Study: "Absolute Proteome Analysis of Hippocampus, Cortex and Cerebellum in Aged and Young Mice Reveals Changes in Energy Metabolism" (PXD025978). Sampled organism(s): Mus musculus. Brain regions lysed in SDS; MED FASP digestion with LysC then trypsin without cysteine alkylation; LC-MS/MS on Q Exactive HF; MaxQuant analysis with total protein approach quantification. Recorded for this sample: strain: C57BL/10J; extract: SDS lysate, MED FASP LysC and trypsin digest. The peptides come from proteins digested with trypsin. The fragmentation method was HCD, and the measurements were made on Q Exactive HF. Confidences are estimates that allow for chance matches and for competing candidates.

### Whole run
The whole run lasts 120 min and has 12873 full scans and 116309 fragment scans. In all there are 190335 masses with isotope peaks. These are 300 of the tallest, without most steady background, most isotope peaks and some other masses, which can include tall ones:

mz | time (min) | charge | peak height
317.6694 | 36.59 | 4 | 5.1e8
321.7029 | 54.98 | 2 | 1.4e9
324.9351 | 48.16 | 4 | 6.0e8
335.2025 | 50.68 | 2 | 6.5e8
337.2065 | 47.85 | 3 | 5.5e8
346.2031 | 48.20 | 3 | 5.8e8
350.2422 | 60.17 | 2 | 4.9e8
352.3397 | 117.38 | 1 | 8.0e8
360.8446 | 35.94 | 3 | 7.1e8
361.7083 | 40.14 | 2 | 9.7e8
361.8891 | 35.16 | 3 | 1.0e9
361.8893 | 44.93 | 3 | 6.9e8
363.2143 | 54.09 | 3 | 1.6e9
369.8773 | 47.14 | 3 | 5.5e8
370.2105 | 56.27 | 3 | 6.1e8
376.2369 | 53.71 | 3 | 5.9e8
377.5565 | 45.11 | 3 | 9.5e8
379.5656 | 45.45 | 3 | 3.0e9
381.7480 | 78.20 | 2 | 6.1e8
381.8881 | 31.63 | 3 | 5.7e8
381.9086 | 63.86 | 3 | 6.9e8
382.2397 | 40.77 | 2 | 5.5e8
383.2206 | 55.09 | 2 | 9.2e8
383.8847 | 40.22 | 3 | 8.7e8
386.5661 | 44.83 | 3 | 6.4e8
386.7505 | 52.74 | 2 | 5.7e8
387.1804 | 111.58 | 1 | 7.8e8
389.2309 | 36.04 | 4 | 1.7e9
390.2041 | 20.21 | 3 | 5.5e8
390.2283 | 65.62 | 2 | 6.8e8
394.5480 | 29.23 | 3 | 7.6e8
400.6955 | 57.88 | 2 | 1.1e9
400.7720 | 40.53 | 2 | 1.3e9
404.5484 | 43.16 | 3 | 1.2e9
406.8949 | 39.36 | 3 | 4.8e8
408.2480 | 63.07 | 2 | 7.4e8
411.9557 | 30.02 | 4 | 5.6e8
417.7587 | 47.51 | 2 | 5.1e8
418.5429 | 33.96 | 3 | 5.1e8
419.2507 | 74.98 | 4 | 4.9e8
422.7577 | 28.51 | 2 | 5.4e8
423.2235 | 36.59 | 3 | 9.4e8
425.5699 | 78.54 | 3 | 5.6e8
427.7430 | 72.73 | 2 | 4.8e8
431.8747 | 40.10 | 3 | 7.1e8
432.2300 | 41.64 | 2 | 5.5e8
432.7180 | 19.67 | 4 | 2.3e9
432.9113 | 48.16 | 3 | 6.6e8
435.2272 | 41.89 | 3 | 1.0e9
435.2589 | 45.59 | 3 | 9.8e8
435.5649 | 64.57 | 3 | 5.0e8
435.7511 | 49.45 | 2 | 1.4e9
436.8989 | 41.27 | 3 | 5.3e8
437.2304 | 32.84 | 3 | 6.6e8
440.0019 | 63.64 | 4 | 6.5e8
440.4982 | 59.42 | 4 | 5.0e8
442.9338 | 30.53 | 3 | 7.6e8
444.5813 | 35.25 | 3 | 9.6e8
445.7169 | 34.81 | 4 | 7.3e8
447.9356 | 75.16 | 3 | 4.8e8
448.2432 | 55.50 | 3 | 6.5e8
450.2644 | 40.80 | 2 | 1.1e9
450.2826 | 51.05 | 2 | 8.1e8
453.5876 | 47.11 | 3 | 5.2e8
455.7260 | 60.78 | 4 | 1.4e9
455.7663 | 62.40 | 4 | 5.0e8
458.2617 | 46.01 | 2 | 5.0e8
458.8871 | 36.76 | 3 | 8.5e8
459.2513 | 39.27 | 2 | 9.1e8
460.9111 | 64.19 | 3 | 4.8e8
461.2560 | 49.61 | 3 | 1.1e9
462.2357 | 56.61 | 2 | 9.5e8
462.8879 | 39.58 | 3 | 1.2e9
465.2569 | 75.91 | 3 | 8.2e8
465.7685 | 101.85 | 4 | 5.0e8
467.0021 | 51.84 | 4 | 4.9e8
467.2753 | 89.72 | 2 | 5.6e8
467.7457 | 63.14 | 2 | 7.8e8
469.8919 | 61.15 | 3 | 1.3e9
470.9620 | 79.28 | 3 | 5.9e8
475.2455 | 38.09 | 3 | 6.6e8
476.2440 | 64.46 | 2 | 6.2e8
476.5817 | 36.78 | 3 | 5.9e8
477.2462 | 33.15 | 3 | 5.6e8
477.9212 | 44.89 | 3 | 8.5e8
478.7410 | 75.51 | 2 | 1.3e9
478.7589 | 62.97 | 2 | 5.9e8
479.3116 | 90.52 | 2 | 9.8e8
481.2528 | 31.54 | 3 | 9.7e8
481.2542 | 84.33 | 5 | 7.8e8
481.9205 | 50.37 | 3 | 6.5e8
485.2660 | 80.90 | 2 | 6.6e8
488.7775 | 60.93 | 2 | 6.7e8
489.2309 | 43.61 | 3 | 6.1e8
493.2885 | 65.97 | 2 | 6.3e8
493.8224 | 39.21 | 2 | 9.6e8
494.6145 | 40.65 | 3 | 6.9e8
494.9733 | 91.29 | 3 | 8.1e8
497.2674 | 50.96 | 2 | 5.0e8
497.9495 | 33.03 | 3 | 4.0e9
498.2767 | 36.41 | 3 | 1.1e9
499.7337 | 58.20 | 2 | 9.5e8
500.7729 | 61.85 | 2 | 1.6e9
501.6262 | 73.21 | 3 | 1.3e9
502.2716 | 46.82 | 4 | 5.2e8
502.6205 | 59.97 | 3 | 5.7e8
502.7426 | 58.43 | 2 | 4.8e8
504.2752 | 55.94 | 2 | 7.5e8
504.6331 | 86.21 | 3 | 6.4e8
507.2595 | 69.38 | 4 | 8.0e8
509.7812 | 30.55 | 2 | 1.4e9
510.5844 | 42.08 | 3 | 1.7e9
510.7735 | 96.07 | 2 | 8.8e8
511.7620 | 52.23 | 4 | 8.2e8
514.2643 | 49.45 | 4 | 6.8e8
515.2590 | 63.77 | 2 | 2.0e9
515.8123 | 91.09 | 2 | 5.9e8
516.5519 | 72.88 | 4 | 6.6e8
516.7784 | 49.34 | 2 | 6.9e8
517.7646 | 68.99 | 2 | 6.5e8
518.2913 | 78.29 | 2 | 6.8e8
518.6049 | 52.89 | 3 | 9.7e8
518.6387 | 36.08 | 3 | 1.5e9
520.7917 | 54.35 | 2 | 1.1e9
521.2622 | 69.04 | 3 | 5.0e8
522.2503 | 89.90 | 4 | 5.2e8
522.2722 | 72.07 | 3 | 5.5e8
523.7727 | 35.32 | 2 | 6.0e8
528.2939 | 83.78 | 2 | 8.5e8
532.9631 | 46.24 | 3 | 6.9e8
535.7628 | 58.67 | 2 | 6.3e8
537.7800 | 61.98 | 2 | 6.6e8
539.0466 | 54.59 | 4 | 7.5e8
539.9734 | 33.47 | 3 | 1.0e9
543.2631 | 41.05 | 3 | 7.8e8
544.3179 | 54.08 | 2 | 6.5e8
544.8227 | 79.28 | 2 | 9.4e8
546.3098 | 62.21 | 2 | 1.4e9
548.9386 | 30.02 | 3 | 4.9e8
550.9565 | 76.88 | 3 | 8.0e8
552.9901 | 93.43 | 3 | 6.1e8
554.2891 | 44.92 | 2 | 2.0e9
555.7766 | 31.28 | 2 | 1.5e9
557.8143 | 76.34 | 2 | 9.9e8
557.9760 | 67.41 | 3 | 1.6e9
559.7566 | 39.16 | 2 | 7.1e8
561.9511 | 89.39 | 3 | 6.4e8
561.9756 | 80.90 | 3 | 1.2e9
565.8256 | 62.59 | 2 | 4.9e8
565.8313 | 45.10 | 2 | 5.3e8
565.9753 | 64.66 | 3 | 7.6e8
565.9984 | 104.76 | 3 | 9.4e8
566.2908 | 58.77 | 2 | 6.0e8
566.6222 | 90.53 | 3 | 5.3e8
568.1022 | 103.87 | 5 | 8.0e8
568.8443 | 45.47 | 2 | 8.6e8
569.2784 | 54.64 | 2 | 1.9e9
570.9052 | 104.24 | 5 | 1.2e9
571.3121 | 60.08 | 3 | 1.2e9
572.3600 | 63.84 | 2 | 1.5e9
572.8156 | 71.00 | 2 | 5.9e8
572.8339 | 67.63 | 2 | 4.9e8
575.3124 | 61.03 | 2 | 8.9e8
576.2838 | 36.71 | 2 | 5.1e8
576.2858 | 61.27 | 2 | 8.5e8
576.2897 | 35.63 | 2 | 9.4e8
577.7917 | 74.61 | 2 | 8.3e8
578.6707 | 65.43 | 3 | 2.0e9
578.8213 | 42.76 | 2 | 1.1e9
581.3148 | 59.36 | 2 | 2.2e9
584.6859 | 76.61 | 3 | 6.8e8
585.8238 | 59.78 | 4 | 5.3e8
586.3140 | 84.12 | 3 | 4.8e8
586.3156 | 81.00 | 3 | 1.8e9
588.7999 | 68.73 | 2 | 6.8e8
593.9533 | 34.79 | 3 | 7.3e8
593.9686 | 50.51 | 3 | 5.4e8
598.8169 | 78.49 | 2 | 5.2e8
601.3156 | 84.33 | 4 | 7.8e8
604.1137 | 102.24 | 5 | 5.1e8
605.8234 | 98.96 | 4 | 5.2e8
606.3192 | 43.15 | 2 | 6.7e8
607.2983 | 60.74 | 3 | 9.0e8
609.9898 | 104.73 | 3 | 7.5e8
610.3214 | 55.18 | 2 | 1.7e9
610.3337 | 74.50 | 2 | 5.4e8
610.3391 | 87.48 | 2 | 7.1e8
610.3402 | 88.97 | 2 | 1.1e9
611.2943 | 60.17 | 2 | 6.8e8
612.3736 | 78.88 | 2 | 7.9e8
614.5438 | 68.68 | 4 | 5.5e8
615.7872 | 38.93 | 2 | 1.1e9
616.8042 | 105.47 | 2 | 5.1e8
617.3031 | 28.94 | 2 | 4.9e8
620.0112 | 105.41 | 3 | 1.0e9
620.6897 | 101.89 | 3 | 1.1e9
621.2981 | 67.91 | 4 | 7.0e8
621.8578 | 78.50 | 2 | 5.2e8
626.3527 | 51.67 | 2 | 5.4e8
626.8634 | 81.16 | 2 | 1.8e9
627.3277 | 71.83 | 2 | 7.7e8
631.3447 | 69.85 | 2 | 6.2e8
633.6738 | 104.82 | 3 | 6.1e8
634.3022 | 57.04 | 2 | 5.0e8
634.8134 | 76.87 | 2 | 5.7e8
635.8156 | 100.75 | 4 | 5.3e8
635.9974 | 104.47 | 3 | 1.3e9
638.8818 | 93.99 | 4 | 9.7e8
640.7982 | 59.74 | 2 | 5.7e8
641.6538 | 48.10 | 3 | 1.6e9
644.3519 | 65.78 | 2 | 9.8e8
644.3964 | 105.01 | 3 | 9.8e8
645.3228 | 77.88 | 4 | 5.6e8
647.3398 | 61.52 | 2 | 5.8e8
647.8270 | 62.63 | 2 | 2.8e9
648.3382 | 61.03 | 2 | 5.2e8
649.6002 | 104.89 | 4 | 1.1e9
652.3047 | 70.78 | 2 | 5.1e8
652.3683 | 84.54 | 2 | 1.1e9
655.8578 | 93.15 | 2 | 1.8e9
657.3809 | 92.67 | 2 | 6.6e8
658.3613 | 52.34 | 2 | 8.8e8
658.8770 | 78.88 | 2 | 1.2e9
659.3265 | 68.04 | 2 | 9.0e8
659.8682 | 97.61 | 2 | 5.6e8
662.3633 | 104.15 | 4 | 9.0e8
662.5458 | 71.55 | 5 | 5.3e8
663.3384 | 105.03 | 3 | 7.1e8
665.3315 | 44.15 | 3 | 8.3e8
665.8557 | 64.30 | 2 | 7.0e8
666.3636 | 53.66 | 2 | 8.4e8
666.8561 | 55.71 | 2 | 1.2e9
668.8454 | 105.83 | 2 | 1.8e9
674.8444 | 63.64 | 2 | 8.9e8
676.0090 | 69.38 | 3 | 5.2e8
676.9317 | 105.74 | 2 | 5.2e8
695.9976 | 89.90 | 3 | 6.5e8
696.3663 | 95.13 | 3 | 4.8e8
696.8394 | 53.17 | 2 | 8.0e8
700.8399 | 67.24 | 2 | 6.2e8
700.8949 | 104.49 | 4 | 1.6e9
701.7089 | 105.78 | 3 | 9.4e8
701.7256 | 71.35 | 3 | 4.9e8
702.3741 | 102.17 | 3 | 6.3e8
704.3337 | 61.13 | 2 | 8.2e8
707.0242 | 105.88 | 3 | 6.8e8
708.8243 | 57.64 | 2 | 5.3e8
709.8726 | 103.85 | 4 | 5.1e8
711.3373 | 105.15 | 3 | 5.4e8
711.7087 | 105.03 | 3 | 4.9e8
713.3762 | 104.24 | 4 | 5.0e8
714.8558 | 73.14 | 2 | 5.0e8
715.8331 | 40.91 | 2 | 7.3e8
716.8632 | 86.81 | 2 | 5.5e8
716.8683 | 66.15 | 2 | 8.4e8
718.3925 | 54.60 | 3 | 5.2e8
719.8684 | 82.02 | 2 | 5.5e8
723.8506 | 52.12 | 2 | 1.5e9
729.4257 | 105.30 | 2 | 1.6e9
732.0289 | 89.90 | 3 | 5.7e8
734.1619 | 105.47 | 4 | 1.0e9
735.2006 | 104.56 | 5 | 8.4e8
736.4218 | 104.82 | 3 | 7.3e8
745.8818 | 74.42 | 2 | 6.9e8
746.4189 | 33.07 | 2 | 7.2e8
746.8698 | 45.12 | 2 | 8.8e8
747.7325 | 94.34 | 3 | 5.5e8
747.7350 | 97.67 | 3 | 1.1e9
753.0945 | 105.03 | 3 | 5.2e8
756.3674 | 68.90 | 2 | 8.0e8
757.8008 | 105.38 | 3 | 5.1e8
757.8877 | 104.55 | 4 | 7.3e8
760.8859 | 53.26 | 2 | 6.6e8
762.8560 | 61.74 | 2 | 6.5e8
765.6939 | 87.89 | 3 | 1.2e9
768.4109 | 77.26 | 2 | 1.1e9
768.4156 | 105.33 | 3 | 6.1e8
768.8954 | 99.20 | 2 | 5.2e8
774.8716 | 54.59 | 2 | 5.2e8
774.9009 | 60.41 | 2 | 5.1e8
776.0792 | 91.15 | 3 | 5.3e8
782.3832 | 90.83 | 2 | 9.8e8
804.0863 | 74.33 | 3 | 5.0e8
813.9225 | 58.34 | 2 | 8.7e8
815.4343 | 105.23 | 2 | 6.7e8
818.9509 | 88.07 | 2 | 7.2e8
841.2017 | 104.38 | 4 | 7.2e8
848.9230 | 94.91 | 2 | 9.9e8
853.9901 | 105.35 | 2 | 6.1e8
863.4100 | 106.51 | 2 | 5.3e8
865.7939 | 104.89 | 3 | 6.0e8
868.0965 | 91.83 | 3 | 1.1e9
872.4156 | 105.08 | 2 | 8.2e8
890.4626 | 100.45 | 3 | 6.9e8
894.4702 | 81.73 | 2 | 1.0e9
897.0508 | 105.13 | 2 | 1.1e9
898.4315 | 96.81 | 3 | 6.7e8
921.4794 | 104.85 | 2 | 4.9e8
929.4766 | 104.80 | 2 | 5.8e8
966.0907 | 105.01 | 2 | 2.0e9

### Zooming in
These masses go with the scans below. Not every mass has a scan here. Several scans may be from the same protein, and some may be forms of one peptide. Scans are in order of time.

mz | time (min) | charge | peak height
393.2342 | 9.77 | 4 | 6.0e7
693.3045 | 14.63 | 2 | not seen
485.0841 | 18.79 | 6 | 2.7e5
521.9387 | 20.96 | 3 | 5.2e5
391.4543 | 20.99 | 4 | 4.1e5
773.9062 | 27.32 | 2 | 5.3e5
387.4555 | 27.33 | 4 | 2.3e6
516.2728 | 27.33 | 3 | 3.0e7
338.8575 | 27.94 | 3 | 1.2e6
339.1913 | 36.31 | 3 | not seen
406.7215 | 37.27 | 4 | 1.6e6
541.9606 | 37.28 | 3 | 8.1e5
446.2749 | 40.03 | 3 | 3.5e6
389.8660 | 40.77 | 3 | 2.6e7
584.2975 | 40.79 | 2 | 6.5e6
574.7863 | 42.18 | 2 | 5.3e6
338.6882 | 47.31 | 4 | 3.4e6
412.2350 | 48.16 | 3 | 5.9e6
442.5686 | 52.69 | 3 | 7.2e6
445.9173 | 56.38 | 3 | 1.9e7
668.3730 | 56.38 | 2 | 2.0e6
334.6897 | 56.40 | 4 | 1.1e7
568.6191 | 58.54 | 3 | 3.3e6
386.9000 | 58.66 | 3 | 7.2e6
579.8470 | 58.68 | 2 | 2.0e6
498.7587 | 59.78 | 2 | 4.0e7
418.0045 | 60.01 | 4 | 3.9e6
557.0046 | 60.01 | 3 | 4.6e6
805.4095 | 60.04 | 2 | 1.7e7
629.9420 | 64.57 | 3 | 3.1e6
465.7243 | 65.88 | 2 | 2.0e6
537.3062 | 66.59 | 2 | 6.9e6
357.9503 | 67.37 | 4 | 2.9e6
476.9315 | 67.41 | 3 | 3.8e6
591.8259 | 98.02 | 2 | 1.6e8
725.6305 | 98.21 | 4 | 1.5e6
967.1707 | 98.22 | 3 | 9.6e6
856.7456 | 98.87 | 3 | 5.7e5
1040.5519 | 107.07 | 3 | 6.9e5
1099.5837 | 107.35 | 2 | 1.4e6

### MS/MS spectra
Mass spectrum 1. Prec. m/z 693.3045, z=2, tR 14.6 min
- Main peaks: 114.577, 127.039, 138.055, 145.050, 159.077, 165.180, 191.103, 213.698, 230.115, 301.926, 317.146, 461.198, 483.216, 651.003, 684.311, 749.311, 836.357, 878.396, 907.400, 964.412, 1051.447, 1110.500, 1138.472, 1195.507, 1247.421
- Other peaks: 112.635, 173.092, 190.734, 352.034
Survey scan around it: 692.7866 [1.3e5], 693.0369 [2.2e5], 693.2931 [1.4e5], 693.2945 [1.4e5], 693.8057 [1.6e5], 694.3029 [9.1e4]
Candidate peptides:
1. MSRSASESAGSSGTA (99%)
Ion assignments: [(907.400, "b9"), (191.103, "y2"), (964.412, "b10"), (230.115, "y3-H2O"), (1051.447, "b11"), (1195.507, "b13"), (836.357, "b8"), (1138.472, "b12"), (159.077, "internal-SA"), (317.146, "y4-H2O"), (461.198, "y6-H2O"), (749.311, "b7"), (173.092, "y2-H2O")]

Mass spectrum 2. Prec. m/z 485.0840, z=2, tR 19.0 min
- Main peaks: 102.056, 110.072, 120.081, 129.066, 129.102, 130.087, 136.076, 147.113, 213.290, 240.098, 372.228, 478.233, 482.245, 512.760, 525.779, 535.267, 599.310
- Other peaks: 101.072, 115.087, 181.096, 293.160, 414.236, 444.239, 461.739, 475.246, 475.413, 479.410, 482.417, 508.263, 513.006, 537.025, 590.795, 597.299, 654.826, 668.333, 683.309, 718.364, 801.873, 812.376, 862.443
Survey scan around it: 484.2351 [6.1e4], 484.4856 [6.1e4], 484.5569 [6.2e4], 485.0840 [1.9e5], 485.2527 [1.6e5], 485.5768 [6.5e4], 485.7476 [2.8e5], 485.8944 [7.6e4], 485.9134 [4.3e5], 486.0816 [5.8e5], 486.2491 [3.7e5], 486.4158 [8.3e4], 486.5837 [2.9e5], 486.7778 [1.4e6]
Candidate peptides: no peptide assigned

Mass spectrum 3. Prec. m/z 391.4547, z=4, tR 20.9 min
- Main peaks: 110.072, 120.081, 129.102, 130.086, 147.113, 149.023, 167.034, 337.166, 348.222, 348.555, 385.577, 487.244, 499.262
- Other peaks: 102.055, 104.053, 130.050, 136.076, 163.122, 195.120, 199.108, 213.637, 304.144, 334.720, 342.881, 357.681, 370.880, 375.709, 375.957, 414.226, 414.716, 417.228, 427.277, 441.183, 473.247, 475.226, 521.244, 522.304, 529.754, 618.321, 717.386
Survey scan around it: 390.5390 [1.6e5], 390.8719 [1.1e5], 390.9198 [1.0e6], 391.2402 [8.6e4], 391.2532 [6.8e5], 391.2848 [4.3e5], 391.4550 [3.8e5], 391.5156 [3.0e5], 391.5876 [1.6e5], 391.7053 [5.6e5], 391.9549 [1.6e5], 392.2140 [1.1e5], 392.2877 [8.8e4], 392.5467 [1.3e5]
Candidate peptides:
1. RM[+15.9949]IETAQVDERAK (90%)
Ion assignments: [(129.102, "y1-H2O"), (130.086, "y1-NH3"), (147.113, "y1"), (473.247, "b8++"), (102.055, "imm. E"), (414.716, "y7-NH3++"), (417.228, "b3"), (304.144, "b2"), (618.321, "y5"), (717.386, "y6"), (414.226, "y7-H2O++"), (104.053, "imm. M")]

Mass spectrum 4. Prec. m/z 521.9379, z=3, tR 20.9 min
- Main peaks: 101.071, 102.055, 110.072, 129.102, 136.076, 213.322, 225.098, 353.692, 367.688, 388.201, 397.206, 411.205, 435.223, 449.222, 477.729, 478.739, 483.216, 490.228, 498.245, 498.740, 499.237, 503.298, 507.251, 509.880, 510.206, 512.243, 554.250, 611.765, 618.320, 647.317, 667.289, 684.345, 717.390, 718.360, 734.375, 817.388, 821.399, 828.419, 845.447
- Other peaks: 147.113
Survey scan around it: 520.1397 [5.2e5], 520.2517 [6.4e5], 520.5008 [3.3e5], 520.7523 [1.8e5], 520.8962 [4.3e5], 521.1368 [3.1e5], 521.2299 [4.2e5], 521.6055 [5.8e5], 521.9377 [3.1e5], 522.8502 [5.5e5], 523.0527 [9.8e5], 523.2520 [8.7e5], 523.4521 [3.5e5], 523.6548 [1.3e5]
Candidate peptides:
1. RM[+15.9949]IETAQVDERAK with an M+1 precursor (99%)
Ion assignments: [(618.320, "y5"), (717.390, "y6"), (718.360, "b6"), (647.317, "b5"), (503.298, "y4"), (101.071, "imm. Q"), (845.447, "y7"), (129.102, "y1-H2O"), (102.055, "imm. E"), (147.113, "y1")]

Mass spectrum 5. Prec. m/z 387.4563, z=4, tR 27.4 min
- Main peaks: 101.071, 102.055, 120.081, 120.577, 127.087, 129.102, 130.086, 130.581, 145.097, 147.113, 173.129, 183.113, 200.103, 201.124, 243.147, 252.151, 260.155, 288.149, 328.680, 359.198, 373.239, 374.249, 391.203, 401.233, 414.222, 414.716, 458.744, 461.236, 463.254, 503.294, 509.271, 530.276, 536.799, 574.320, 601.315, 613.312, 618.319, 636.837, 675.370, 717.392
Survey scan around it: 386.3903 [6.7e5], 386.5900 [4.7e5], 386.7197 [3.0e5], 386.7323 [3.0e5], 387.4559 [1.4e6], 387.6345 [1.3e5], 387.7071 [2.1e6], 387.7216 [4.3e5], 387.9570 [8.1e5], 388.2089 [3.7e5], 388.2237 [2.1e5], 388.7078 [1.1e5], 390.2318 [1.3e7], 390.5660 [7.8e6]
Against scan 3, this peptide measures about 15.99 Da lighter. Recurring here: that scan's y1, y5 and y6. Moved by the same mass: scan 3's b2 to 288.149, b3 to 401.233.
Candidate peptides:
1. RMIETAQVDERAK (99%)
Ion assignments: [(401.233, "b3"), (618.319, "y5"), (414.716, "y7-NH3++"), (288.149, "b2"), (530.276, "b4"), (102.055, "imm. E"), (129.102, "y1-H2O"), (503.294, "y4"), (717.392, "y6"), (147.113, "y1"), (414.222, "y7-H2O++"), (373.239, "a3"), (130.086, "y1-NH3"), (252.151, "y4++"), (101.071, "imm. Q"), (200.103, "internal-AQ"), (243.147, "y4-H2O++"), (613.312, "b5-H2O"), (458.744, "y8++"), (260.155, "a2"), (201.124, "y2-NH3"), (359.198, "y6++"), (374.249, "y3"), (509.271, "y9++")]

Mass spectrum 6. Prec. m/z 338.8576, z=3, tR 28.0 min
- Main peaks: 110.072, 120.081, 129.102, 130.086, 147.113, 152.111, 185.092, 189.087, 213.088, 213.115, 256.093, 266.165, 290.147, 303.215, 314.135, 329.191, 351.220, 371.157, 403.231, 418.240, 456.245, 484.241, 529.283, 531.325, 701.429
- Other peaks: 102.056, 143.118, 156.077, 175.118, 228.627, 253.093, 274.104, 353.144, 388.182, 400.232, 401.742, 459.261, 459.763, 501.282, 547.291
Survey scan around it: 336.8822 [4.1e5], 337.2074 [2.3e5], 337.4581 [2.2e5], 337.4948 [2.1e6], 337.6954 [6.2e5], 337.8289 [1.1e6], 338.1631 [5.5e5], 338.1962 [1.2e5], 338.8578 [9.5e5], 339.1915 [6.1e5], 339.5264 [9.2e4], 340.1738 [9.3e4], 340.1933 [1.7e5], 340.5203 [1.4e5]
Candidate peptides:
1. PDTGIIDRK (99%)
Ion assignments: [(418.240, "y3"), (531.325, "y4"), (129.102, "y1-H2O"), (371.157, "b4"), (130.086, "y1-NH3"), (147.113, "y1"), (456.245, "a5"), (303.215, "y2"), (701.429, "y6"), (213.088, "b2"), (152.111, "y2++"), (266.165, "y4++"), (484.241, "b5"), (185.092, "a2"), (314.135, "b3"), (256.093, "internal-DTG-H2O"), (351.220, "y6++"), (353.144, "b4-H2O"), (401.742, "y7++"), (274.104, "internal-DTG"), (400.232, "y3-H2O"), (459.763, "y8++ isotope"), (459.261, "y8++")]

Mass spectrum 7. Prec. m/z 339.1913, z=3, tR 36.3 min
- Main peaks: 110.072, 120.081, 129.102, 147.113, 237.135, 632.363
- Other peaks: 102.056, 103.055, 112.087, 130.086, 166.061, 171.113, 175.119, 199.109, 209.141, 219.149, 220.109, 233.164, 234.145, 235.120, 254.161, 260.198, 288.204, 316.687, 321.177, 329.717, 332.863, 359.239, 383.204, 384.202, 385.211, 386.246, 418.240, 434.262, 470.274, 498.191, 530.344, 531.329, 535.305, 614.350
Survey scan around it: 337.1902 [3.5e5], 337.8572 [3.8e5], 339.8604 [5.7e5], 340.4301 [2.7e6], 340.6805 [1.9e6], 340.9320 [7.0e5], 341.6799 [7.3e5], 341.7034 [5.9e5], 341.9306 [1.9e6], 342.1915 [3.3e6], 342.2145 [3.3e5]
Candidate peptides:
1. FVHPTLSSK (99%)
Ion assignments: [(120.081, "imm. F"), (110.072, "imm. H"), (632.363, "y6"), (237.135, "internal-VH"), (129.102, "y1-H2O"), (147.113, "y1"), (130.086, "y1-NH3"), (321.177, "y3"), (384.202, "b3"), (385.211, "y7++"), (209.141, "internal-VH-CO"), (535.305, "y5"), (234.145, "y2"), (434.262, "y4"), (614.350, "y6-H2O"), (219.149, "a2"), (235.120, "internal-HP"), (316.687, "y6++"), (199.109, "internal-PT"), (171.113, "internal-PT-CO")]

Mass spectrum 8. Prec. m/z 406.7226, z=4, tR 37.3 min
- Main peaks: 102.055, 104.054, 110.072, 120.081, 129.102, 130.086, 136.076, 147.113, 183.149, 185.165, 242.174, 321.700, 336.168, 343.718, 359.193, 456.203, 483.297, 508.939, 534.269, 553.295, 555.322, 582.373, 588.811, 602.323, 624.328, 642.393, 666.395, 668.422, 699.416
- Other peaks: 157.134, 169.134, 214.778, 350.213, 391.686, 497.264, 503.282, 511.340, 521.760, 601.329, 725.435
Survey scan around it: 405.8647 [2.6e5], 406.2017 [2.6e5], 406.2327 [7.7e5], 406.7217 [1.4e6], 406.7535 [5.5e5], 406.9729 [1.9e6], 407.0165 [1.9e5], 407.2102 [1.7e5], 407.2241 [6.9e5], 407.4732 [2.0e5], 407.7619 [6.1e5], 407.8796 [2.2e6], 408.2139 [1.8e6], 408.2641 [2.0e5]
Candidate peptides:
1. VIRAAALEEHNAAMK (90%)
Ion assignments: [(147.113, "y1"), (129.102, "y1-H2O"), (130.086, "y1-NH3"), (110.072, "imm. H"), (508.939, "y14+++"), (582.373, "b6"), (102.055, "imm. E"), (185.165, "a2"), (456.203, "y8-H2O++"), (336.168, "y6++"), (104.054, "imm. M"), (534.269, "y5"), (511.340, "b5"), (391.686, "y7-H2O++"), (521.760, "y9++")]

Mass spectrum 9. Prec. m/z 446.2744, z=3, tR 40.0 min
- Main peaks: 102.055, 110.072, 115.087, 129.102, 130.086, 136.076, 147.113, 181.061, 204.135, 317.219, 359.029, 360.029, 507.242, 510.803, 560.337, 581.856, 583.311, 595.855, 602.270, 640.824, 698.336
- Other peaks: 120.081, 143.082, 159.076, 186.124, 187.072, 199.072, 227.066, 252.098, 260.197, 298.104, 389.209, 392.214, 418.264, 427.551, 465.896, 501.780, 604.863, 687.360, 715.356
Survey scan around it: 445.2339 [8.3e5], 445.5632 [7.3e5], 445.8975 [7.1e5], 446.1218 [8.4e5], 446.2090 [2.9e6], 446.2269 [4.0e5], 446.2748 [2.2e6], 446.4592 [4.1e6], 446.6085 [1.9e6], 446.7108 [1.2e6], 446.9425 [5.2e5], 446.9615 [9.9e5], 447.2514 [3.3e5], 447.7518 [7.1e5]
Candidate peptides:
1. SRVPVIRPDVAK (65%)
Ion assignments: [(510.803, "b9++"), (129.102, "y1-H2O"), (147.113, "y1"), (130.086, "y1-NH3"), (595.855, "b11++"), (560.337, "b10++"), (317.219, "y3")]

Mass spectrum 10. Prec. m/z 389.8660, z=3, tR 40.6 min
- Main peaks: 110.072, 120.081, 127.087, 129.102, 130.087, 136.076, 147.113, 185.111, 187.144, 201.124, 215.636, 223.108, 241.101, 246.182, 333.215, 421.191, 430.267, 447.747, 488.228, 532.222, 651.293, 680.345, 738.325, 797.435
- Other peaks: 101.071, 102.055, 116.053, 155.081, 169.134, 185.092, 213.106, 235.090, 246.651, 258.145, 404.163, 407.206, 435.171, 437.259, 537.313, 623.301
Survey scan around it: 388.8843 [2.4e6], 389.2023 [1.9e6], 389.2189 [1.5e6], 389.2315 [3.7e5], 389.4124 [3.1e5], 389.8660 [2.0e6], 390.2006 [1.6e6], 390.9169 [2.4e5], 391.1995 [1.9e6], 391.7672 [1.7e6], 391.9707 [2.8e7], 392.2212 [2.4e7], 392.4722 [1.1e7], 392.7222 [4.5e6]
Candidate peptides:
1. SYRLCDPSVK (99%)
Ion assignments: [(147.113, "y1"), (129.102, "y1-H2O"), (130.087, "y1-NH3"), (430.267, "y4"), (136.076, "imm. Y"), (223.108, "a2"), (488.228, "internal-RLCD"), (246.182, "y2"), (738.325, "b6"), (215.636, "y4++"), (333.215, "y3"), (407.206, "b3"), (185.092, "internal-PS"), (623.301, "b5")]

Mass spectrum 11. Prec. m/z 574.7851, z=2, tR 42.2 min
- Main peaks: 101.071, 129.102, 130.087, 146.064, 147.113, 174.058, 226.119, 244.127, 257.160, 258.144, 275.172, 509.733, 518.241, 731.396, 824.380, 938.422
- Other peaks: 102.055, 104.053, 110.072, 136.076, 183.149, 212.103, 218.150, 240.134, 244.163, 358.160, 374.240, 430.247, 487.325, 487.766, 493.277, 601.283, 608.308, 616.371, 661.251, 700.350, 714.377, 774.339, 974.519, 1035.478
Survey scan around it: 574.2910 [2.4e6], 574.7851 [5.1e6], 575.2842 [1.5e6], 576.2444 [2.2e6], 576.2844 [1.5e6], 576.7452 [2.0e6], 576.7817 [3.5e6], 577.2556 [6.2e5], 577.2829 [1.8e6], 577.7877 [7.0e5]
Candidate peptides:
1. LPNSEDFQAK (99%)
Ion assignments: [(129.102, "y1-H2O"), (518.241, "y9++"), (147.113, "y1"), (938.422, "y8"), (130.087, "y1-NH3"), (101.071, "imm. Q"), (824.380, "y7"), (509.733, "y9-NH3++"), (183.149, "a2"), (102.055, "imm. E"), (1035.478, "y9"), (493.277, "y4"), (218.150, "y2"), (608.308, "y5")]

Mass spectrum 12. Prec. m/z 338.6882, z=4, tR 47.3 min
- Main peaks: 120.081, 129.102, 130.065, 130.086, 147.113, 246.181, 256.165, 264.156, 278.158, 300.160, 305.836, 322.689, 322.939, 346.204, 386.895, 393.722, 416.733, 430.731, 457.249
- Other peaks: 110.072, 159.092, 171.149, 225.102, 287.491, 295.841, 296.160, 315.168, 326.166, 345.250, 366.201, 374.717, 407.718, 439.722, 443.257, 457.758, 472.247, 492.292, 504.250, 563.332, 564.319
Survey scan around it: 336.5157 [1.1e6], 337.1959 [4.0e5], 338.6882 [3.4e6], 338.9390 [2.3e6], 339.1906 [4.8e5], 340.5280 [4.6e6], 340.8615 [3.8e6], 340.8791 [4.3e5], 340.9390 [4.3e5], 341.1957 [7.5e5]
Candidate peptides:
1. VRDRFWM[+15.9949]VVK (99%)
Ion assignments: [(322.689, "p-CH4SO++++"), (129.102, "y1-H2O"), (147.113, "y1"), (130.086, "y1-NH3"), (322.939, "p-CH4SO++++ isotope"), (430.731, "b6++"), (246.181, "y2"), (120.081, "b2-NH3++"), (264.156, "b4++"), (159.092, "imm. W"), (504.250, "b7++"), (345.250, "y3"), (492.292, "y4"), (287.491, "b6+++")]

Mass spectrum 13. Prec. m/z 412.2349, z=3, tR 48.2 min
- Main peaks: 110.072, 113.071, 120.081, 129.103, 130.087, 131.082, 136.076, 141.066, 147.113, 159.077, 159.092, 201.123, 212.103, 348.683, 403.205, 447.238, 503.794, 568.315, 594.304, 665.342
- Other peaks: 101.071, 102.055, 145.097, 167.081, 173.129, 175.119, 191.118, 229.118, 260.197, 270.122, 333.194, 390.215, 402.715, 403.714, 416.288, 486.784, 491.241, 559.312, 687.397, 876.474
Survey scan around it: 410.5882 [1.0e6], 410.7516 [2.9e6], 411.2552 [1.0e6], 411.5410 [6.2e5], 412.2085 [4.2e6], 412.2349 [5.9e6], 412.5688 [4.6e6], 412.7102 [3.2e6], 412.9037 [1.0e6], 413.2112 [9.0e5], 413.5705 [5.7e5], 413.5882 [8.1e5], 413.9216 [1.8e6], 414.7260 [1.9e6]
Candidate peptides: no reliable match

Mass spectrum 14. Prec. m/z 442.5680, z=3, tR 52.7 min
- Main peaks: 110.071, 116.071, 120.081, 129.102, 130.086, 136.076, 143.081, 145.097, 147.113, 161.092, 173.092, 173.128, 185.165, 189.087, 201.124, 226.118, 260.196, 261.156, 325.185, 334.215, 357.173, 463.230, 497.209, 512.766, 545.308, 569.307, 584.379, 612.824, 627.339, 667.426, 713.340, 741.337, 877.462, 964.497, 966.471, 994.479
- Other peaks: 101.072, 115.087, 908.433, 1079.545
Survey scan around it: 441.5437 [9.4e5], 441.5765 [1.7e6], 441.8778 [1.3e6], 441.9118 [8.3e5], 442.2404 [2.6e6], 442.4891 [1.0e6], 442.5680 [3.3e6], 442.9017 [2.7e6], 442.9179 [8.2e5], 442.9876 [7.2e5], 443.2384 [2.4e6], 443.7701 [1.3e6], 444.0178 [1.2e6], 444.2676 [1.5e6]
Candidate peptides:
1. TSLVLRYCENK (99%)
Ion assignments: [(129.102, "y1-H2O"), (147.113, "y1"), (161.092, "a2"), (130.086, "y1-NH3"), (569.307, "y9++"), (512.766, "y8++"), (612.824, "y10++"), (189.087, "b2"), (261.156, "y2"), (463.230, "y7++"), (136.076, "imm. Y"), (908.433, "y7-NH3")]

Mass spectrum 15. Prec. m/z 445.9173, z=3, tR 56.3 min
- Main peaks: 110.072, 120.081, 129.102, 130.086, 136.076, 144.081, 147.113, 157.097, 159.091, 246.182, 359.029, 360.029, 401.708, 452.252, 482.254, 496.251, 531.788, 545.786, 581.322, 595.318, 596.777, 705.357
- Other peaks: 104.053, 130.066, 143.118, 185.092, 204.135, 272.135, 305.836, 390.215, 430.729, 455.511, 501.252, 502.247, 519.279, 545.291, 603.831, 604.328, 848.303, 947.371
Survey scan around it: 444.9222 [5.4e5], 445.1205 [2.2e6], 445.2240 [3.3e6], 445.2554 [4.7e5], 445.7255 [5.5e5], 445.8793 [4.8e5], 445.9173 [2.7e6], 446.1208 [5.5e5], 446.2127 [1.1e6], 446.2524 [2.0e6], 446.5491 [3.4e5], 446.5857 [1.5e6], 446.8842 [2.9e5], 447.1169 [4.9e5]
Compared with scan 12, the neutral mass is about 15.99 Da lighter. The peaks in common include scan 12's b6++, y1 and y2. Shifted by that mass, divided by the ion's charge: scan 12's b7++ to 496.251.
Candidate peptides:
1. VRDRFWMVVK (90%)
Ion assignments: [(545.786, "b8++"), (129.102, "y1-H2O"), (531.788, "y8-H2O++"), (147.113, "y1"), (130.086, "y1-NH3"), (496.251, "b7++"), (120.081, "b2-NH3++"), (159.091, "imm. W"), (595.318, "b9++"), (246.182, "y2"), (104.053, "imm. M"), (272.135, "internal-RD"), (430.729, "b6++")]

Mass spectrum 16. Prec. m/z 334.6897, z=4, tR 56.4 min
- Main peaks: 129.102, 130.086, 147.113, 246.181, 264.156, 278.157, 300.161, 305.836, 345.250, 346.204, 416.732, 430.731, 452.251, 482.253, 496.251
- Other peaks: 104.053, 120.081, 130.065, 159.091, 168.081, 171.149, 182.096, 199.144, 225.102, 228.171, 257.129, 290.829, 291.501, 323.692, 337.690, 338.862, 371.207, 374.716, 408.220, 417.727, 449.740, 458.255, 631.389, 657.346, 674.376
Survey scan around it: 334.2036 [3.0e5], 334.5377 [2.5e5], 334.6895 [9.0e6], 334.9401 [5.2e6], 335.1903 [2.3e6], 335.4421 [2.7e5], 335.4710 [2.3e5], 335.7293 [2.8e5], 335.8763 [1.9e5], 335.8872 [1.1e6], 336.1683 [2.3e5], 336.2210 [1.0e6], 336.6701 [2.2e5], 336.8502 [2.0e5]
The same neutral mass as scan 15, in a different charge state and at about the same time. Shared peaks include scan 15's b6++, b7++, y1 and y2.
Candidate peptides:
1. VRDRFWMVVK (99%)
Ion assignments: [(147.113, "y1"), (129.102, "y1-H2O"), (130.086, "y1-NH3"), (246.181, "y2"), (264.156, "b4++"), (430.731, "b6++"), (345.250, "y3"), (496.251, "b7++"), (120.081, "b2-NH3++"), (337.690, "b5++"), (104.053, "imm. M"), (159.091, "imm. W"), (228.171, "y2-H2O"), (657.346, "b5-NH3"), (371.207, "b3"), (674.376, "b5")]

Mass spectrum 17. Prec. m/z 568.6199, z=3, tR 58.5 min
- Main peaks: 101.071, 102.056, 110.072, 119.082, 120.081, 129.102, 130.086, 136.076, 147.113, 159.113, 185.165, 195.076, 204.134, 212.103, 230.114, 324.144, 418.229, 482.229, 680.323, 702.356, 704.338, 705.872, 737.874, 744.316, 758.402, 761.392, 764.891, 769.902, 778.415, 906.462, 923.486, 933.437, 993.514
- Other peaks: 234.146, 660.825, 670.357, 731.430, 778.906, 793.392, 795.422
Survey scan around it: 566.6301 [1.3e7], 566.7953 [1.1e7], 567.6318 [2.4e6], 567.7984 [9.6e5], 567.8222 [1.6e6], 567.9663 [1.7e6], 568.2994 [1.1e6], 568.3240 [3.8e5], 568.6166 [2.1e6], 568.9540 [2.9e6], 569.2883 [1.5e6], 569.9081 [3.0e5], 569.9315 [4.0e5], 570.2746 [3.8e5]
Candidate peptides:
1. TQAYRLVQFDTSM[+15.9949]K (90%)
Ion assignments: [(129.102, "y1-H2O"), (705.872, "y12-CH4SO++"), (120.081, "imm. F"), (147.113, "y1"), (737.874, "y12++"), (230.114, "b2"), (136.076, "imm. Y"), (130.086, "y1-NH3"), (101.071, "imm. Q"), (482.229, "y4"), (418.229, "y4-CH4SO"), (680.323, "y6-CH4SO"), (212.103, "b2-H2O"), (702.356, "y11++"), (670.357, "y11-CH4SO++"), (793.392, "y13-NH3++")]

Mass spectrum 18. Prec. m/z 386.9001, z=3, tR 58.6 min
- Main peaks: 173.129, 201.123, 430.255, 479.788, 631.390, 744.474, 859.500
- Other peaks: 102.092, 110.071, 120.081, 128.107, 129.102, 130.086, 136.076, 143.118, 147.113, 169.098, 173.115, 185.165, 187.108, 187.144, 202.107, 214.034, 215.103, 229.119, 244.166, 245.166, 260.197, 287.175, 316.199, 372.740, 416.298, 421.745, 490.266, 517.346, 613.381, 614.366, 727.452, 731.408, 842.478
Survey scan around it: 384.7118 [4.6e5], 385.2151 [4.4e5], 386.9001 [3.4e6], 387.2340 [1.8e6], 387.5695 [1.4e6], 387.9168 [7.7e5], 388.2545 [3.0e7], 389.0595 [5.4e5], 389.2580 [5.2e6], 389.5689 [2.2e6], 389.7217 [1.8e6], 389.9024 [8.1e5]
Candidate peptides:
1. SLVDLNTRLK (99%)
Ion assignments: [(173.129, "a2"), (201.123, "b2"), (631.390, "y5"), (859.500, "y7"), (479.788, "y8++"), (430.255, "y7++"), (744.474, "y6"), (372.740, "y6++"), (215.103, "internal-VD"), (517.346, "y4"), (147.113, "y1"), (187.108, "internal-VD-CO"), (129.102, "y1-H2O"), (130.086, "y1-NH3"), (614.366, "y5-NH3"), (842.478, "y7-NH3"), (727.452, "y6-NH3"), (229.119, "internal-DL"), (416.298, "y3"), (421.745, "y7-NH3++"), (260.197, "y2"), (613.381, "y5-H2O"), (316.199, "y5++")]

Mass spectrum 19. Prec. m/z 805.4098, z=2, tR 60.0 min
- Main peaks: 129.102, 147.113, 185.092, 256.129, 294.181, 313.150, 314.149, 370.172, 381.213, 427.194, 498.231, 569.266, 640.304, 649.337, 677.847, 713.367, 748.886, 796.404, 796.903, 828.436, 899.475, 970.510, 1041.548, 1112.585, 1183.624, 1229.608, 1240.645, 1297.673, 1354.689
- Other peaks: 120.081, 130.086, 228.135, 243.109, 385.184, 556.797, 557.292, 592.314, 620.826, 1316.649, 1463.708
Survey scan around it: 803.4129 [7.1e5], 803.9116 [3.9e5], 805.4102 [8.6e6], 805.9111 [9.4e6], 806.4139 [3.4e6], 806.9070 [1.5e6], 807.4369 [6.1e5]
Candidate peptides:
1. [+42.0106]-AAAGGGAAAAAGRAYSFK (99%)
Ion assignments: [(185.092, "b2"), (427.194, "b6"), (1112.585, "y11"), (1041.548, "y10"), (498.231, "b7"), (970.510, "y9"), (256.129, "b3"), (1354.689, "y15"), (313.150, "b4"), (677.847, "y15++"), (713.367, "y16++"), (899.475, "y8"), (569.266, "b8"), (748.886, "y17++"), (147.113, "y1"), (370.172, "b5"), (1297.673, "y14"), (828.436, "y7"), (1240.645, "y13"), (796.903, "p-H2O++ isotope"), (1183.624, "y12"), (381.213, "y3"), (796.404, "p-H2O++"), (649.337, "y14++"), (294.181, "y2"), (129.102, "y1-H2O"), (1229.608, "b15"), (640.304, "b9"), (620.826, "y13++"), (120.081, "imm. F"), (130.086, "y1-NH3"), (228.135, "a3"), (1463.708, "b17"), (556.797, "y11++"), (592.314, "y12++"), (243.109, "internal-AGGG")]

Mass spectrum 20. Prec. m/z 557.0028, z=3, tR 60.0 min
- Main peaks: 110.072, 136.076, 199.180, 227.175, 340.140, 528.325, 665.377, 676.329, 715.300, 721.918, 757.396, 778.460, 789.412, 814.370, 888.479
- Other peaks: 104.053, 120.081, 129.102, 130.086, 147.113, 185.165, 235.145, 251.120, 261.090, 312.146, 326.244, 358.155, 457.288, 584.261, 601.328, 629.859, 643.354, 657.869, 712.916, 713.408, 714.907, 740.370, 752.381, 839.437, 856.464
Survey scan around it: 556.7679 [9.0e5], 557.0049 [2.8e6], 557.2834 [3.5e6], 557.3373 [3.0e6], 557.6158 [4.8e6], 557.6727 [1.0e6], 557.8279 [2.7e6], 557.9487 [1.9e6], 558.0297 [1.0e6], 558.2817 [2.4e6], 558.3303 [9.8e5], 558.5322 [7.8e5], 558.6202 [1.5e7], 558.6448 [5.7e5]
Candidate peptides:
1. ILIANRGEIACRVIK (90%)
Ion assignments: [(721.918, "y13++"), (199.180, "a2"), (227.175, "b2"), (778.460, "y14++"), (665.377, "y12++"), (147.113, "y1"), (129.102, "y1-H2O"), (713.408, "y13-NH3++"), (130.086, "y1-NH3"), (629.859, "y11++"), (712.916, "y13-H2O++")]
Likely also present: HWPFM[+15.9949]VVNDAGRPK (3+, m/z 557.28): y4 457.288, y5 528.325, y6 643.354, b5 715.300, y7 757.396, b6 814.370, y8 856.464

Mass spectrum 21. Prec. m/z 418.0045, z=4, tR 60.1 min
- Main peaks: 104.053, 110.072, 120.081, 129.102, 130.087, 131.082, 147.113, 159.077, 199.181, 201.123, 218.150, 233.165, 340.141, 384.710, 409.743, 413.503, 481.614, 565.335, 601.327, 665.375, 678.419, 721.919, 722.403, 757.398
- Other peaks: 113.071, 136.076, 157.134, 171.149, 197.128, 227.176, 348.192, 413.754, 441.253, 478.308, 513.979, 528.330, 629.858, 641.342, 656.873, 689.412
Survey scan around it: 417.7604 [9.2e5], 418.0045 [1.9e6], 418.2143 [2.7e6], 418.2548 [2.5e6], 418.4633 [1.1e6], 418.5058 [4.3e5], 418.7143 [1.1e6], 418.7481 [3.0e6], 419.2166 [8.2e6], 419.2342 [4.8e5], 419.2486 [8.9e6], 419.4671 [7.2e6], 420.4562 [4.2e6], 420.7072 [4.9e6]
Same neutral mass as scan 20, in a different charge state and at about the same time. Shared peaks include that scan's b2, y1, y11++, y12++ and y13++.
Candidate peptides:
1. ILIANRGEIACRVIK (90%)
Ion assignments: [(665.375, "y12++"), (129.102, "y1-H2O"), (147.113, "y1"), (199.181, "a2"), (130.087, "y1-NH3"), (481.614, "y13+++"), (721.919, "y13++"), (413.503, "p-H2O++++"), (629.858, "y11++"), (413.754, "p-H2O++++ isotope"), (227.176, "b2"), (689.412, "y6")]

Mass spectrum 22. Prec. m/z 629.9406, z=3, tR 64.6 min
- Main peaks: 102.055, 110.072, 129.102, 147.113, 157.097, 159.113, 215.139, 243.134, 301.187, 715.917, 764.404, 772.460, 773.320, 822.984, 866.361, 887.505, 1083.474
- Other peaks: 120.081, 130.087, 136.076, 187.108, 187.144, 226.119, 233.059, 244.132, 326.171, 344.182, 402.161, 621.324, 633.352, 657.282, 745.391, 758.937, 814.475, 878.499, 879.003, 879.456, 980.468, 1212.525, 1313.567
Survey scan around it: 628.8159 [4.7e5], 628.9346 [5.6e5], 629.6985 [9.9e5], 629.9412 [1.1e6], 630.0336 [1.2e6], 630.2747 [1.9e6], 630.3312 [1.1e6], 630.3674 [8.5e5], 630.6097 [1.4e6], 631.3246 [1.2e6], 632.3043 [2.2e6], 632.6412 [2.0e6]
Candidate peptides:
1. GVSVCETECTDMGLRCGK (99%)
Ion assignments: [(129.102, "a2"), (773.320, "y14++"), (147.113, "y1"), (157.097, "b2"), (866.361, "y16++"), (1083.474, "y10"), (764.404, "y7"), (102.055, "imm. E"), (130.087, "y1-NH3"), (244.132, "b3"), (633.352, "y6"), (187.108, "y2-NH3"), (980.468, "y9"), (657.282, "y12++"), (1212.525, "y11"), (226.119, "b3-H2O"), (1313.567, "y12")]

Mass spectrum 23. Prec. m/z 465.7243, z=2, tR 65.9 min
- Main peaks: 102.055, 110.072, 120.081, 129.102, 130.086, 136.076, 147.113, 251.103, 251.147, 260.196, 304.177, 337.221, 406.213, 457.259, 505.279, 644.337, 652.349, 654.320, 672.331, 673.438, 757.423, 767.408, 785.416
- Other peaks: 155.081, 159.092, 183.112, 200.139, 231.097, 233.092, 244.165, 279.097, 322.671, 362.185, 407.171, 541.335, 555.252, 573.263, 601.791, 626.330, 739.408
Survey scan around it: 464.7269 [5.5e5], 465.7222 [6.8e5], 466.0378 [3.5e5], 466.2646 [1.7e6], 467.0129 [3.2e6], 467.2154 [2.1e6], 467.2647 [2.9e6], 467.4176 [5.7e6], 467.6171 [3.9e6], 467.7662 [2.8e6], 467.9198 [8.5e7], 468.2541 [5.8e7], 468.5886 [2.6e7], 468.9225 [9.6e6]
Candidate peptides:
1. DYFVCGVK (98%)
Ion assignments: [(147.113, "y1"), (251.103, "a2"), (129.102, "y1-H2O"), (120.081, "imm. F"), (130.086, "y1-NH3"), (652.349, "y6"), (136.076, "imm. Y"), (406.213, "y4"), (505.279, "y5"), (279.097, "b2")]

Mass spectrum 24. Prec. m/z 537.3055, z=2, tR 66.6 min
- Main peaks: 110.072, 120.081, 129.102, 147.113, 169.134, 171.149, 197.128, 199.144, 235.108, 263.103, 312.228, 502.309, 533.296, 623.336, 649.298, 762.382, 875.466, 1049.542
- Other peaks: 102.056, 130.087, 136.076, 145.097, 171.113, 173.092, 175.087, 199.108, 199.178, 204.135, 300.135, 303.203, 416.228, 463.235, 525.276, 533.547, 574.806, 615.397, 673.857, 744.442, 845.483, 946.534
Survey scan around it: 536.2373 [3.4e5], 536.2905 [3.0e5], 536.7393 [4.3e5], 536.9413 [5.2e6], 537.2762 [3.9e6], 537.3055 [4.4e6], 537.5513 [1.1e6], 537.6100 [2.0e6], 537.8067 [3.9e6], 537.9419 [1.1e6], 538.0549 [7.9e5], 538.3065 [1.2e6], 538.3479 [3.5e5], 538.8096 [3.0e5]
Candidate peptides:
1. VVLLGEGCVGK (99%)
Ion assignments: [(171.149, "a2"), (199.144, "b2"), (649.298, "y7"), (875.466, "y9"), (762.382, "y8"), (312.228, "b3"), (129.102, "y1-H2O"), (147.113, "y1"), (130.087, "y1-NH3"), (102.056, "imm. E"), (463.235, "y5"), (204.135, "y2"), (303.203, "y3")]
Likely also present: DFTPVCTTELGRAAK (3+, m/z 536.94): b2 263.103, y5 502.309, y6 615.397, y7 744.442, y8 845.483, y9 946.534, y10 1049.542

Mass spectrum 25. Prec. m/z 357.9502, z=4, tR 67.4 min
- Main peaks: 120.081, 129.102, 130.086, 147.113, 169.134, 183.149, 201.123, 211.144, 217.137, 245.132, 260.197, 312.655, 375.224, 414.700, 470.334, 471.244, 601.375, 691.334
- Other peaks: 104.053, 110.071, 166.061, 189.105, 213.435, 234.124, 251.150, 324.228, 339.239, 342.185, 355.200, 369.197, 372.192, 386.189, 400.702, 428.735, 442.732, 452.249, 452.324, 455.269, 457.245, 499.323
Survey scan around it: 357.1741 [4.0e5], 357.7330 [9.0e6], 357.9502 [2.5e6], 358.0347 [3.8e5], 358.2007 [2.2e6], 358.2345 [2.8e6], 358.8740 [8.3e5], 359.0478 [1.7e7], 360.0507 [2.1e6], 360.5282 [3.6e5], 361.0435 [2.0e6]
Candidate peptides:
1. IHNCRLFGLDIK (99%)
Ion assignments: [(147.113, "y1"), (120.081, "imm. F"), (260.197, "y2"), (129.102, "y1-H2O"), (130.086, "y1-NH3"), (471.244, "b8++"), (375.224, "y3"), (312.655, "b5++"), (251.150, "b2"), (110.071, "imm. H"), (442.732, "b7++"), (369.197, "b6++")]

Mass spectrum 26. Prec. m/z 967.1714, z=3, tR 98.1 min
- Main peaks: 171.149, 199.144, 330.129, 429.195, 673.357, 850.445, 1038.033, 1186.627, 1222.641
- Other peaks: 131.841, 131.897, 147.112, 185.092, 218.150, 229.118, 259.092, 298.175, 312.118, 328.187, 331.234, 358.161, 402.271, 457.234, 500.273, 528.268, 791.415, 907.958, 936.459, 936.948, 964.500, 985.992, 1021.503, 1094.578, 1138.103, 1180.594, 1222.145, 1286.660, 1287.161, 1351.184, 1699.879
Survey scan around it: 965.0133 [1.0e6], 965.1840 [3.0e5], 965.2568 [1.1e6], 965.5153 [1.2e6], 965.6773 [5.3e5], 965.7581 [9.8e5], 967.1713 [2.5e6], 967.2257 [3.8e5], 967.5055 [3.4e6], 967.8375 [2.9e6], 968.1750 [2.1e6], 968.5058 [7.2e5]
Candidate peptides:
1. VVEEAPSIFLDPETRQAMGEQAVALAK (99%)
Ion assignments: [(1186.627, "y22++"), (850.445, "y16++"), (171.149, "a2"), (199.144, "b2"), (1038.033, "y19++"), (330.129, "internal-EEA"), (1222.641, "y23++ isotope"), (429.195, "internal-VEEA"), (673.357, "internal-PSIFLD"), (457.234, "b4"), (1351.184, "y25++"), (528.268, "b5"), (1222.145, "y23++"), (1287.161, "y24++ isotope"), (328.187, "b3"), (964.500, "y18++"), (259.092, "internal-EE"), (229.118, "internal-VE"), (907.958, "y17++"), (1699.879, "y16"), (402.271, "y4"), (500.273, "y10-H2O++"), (1138.103, "y21++"), (358.161, "internal-VEE"), (1286.660, "y24++"), (312.118, "internal-EEA-H2O"), (331.234, "y3"), (147.112, "y1"), (218.150, "y2"), (298.175, "internal-PSI"), (1094.578, "y20++"), (185.092, "internal-PS")]

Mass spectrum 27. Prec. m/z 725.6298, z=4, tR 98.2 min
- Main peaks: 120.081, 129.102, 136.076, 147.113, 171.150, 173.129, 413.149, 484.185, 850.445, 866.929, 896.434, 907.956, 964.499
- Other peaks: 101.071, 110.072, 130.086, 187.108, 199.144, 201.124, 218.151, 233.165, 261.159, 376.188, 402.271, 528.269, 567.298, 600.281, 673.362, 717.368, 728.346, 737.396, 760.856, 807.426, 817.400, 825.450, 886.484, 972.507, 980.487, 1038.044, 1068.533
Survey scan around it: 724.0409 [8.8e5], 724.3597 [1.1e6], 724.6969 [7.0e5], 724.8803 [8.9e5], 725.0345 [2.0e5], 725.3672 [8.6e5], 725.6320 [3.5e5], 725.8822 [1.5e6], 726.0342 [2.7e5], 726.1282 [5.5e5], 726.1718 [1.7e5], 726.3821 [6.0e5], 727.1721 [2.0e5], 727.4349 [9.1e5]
Same neutral mass as scan 26, at another charge and at about the same time. The peaks in common include scan 26's b2, b5, y1, y2, y4, y16++, y17++ and y18++.
Candidate peptides:
1. VVEEAPSIFLDPETRQAMGEQAVALAK (90%)
Ion assignments: [(850.445, "y16++"), (120.081, "imm. F"), (907.956, "y17++"), (171.150, "a2"), (147.113, "y1"), (129.102, "y1-H2O"), (964.499, "y18++"), (528.269, "b5"), (199.144, "b2"), (567.298, "y16+++"), (807.426, "b8-H2O"), (737.396, "y14++"), (201.124, "y2-NH3"), (402.271, "y4"), (130.086, "y1-NH3"), (218.151, "y2"), (233.165, "internal-IF-CO"), (972.507, "b9"), (101.071, "imm. Q"), (261.159, "internal-IF"), (376.188, "internal-FLD")]

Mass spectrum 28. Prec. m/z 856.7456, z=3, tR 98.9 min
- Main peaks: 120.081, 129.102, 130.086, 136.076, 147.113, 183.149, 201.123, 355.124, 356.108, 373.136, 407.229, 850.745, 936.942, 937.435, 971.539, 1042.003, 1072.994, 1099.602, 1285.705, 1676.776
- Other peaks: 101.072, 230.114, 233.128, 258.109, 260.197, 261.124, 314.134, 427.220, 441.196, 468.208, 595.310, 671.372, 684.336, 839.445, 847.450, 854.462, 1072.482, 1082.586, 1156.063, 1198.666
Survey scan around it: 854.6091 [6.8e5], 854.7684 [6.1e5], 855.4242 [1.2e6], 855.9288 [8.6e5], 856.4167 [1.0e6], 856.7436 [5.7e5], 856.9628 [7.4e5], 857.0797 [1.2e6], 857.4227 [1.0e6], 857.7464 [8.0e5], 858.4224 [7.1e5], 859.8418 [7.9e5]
Candidate peptides:
1. QEDIPISGWAVECRVYAEDPYK (90%)
Ion assignments: [(1042.003, "y18++"), (407.229, "y3"), (373.136, "b3"), (147.113, "y1"), (355.124, "b3-H2O"), (936.942, "y16++"), (129.102, "y1-H2O"), (850.745, "p-H2O+++"), (136.076, "imm. Y"), (1072.994, "b19-NH3++"), (356.108, "b3-NH3"), (130.086, "y1-NH3"), (201.123, "internal-IS"), (468.208, "b4-H2O"), (233.128, "internal-PY-CO"), (258.109, "b2"), (101.072, "a1"), (261.124, "internal-PY"), (1156.063, "y20++"), (230.114, "a2")]

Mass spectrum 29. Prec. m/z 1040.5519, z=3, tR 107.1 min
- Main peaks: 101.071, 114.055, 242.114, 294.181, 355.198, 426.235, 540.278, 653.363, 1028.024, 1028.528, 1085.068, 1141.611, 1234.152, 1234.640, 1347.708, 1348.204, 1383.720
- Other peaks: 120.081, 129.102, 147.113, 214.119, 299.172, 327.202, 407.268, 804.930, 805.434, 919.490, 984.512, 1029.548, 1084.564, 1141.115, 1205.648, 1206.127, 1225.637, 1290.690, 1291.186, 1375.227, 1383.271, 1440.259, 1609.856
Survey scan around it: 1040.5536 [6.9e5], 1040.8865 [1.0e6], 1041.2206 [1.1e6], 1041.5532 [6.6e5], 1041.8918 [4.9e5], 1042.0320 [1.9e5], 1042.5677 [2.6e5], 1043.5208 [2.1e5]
Candidate peptides:
1. [+42.0106]-AQLANIGELLSMLDSSTLGVRDDVTAIFK (99%)
Ion assignments: [(242.114, "b2"), (355.198, "b3"), (426.235, "b4"), (653.363, "b6"), (1234.152, "y23++"), (1348.204, "b26-H2O++"), (1028.528, "y19++ isotope"), (1085.068, "y20++ isotope"), (294.181, "y2"), (101.071, "imm. Q"), (1028.024, "y19++"), (114.055, "b1"), (1141.611, "y21++ isotope"), (1347.708, "y25++"), (540.278, "b5"), (1084.564, "y20++"), (1291.186, "y24++ isotope"), (147.113, "y1"), (327.202, "a3"), (1141.115, "y21++"), (805.434, "y15++ isotope"), (984.512, "y18++"), (299.172, "internal-LAN"), (804.930, "y15++"), (120.081, "imm. F"), (1290.690, "y24++"), (129.102, "y1-H2O"), (1205.648, "y22++"), (407.268, "y3"), (214.119, "a2"), (1225.637, "y23-NH3++")]

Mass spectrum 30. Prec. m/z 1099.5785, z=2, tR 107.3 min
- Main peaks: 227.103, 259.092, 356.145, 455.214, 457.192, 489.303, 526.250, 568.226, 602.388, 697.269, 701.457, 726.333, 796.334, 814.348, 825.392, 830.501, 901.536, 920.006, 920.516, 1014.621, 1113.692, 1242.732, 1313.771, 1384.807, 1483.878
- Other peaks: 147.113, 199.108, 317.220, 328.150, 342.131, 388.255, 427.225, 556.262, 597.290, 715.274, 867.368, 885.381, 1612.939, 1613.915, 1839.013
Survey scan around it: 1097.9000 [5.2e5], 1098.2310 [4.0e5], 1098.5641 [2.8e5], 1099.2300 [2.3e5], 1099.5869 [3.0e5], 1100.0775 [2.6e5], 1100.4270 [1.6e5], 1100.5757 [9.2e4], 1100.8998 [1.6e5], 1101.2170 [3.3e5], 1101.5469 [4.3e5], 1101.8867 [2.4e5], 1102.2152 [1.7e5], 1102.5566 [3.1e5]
Candidate peptides:
1. EETPEEVAAEVLAEVITAAVK (99%)
Ion assignments: [(1384.807, "y14"), (356.145, "internal-PEE"), (1014.621, "y10"), (1313.771, "y13"), (901.536, "y9"), (455.214, "internal-PEEV"), (1242.732, "y12"), (1113.692, "y11"), (227.103, "internal-PE"), (489.303, "y5"), (1483.878, "y15"), (830.501, "y8"), (814.348, "b7"), (526.250, "internal-PEEVA"), (796.334, "b7-H2O"), (697.269, "b6-H2O"), (920.516, "y18++ isotope"), (259.092, "b2"), (701.457, "y7"), (568.226, "b5-H2O"), (457.192, "b4"), (920.006, "y18++"), (602.388, "y6"), (885.381, "b8"), (715.274, "b6"), (867.368, "b8-H2O"), (199.108, "internal-TP"), (597.290, "internal-PEEVAA"), (342.131, "b3-H2O"), (147.113, "y1"), (388.255, "y4"), (317.220, "y3"), (1839.013, "y18"), (328.150, "internal-ETP")]

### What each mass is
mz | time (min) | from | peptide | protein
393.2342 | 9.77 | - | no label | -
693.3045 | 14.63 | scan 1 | MSRSASESAGSSGTA | Reep1
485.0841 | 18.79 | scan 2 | no label | -
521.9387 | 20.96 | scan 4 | RM[+15.9949]IETAQVDERAK with an M+1 precursor | Rab21
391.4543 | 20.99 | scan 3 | RM[+15.9949]IETAQVDERAK | Rab21
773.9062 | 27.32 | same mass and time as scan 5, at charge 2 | RMIETAQVDERAK | Rab21
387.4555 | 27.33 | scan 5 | RMIETAQVDERAK | Rab21
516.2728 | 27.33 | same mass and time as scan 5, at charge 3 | RMIETAQVDERAK | Rab21
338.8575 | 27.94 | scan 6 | PDTGIIDRK | Mtarc2
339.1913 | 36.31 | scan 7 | FVHPTLSSK | Reep1
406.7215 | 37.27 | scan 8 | VIRAAALEEHNAAMK | Tsc1
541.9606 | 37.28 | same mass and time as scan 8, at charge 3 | VIRAAALEEHNAAMK | Tsc1
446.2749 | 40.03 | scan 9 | SRVPVIRPDVAK (uncertain) | Pcca, if the peptide is right
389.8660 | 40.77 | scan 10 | SYRLCDPSVK | Mtarc2
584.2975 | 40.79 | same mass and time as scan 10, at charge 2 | SYRLCDPSVK | Mtarc2
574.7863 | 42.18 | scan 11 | LPNSEDFQAK | Uvrag
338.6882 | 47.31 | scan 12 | VRDRFWM[+15.9949]VVK | Mtarc2
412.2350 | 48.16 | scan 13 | no label | -
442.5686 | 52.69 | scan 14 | TSLVLRYCENK | Rab21
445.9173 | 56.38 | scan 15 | VRDRFWMVVK | Mtarc2
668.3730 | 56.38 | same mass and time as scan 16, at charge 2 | VRDRFWMVVK | Mtarc2
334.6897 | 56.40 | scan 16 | VRDRFWMVVK | Mtarc2
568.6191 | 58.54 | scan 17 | TQAYRLVQFDTSM[+15.9949]K | Mtarc2
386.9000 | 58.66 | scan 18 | SLVDLNTRLK | Mtarc2
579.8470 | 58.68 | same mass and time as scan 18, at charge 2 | SLVDLNTRLK | Mtarc2
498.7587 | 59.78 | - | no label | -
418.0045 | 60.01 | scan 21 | ILIANRGEIACRVIK | Pcca
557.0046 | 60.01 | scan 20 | ILIANRGEIACRVIK | Pcca
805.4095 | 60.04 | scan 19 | [+42.0106]-AAAGGGAAAAAGRAYSFK | Rab21
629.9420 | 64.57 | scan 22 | GVSVCETECTDMGLRCGK | Mtarc2
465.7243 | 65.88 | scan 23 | DYFVCGVK | Uvrag
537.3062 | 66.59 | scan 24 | VVLLGEGCVGK | Rab21
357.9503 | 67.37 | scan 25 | IHNCRLFGLDIK | Mtarc2
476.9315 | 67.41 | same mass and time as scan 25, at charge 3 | IHNCRLFGLDIK | Mtarc2
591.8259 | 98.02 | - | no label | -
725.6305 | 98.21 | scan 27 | VVEEAPSIFLDPETRQAMGEQAVALAK | Pcca
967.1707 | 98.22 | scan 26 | VVEEAPSIFLDPETRQAMGEQAVALAK | Pcca
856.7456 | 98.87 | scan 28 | QEDIPISGWAVECRVYAEDPYK | Pcca
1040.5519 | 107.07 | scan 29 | [+42.0106]-AQLANIGELLSMLDSSTLGVRDDVTAIFK | Tsc1
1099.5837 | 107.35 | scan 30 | EETPEEVAAEVLAEVITAAVK | Akap8

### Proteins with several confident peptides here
- Scans 1 and 7: 2 peptides of Receptor expression-enhancing protein 1 (Reep1, Q8BGH4). These scans cover residues 91-99 and 187-201 of its 201 residues.
- Scans 3, 4, 5, 14, 19 and 24: 4 peptides of Ras-related protein Rab-21 (Rab21, P35282). These scans cover residues 2-41 and 177-189 of its 222 residues.
- Scans 6, 10, 12, 15, 16, 17, 18, 22 and 25: 7 peptides of Mitochondrial amidoxime reducing component 2 (Mtarc2, Q922Q1). These scans cover residues 70-97, 145-156, 174-187, 221-230, 281-289 and 297-306 of its 338 residues.
- Scans 8 and 29: 2 peptides of Hamartin (Tsc1, Q9EP53). These scans cover residues 2-30 and 720-734 of its 1161 residues.
- Scans 11 and 23: 2 peptides of UV radiation resistance-associated protein (Uvrag, Q8K245). These scans cover residues 337-354 of its 698 residues.
- Scans 20, 21, 26, 27 and 28: 3 peptides of Propionyl-CoA carboxylase alpha chain, mitochondrial (Pcca, Q91ZA3). These scans cover residues 62-76, 295-321 and 382-403 of its 724 residues. Scan 9 may belong here too.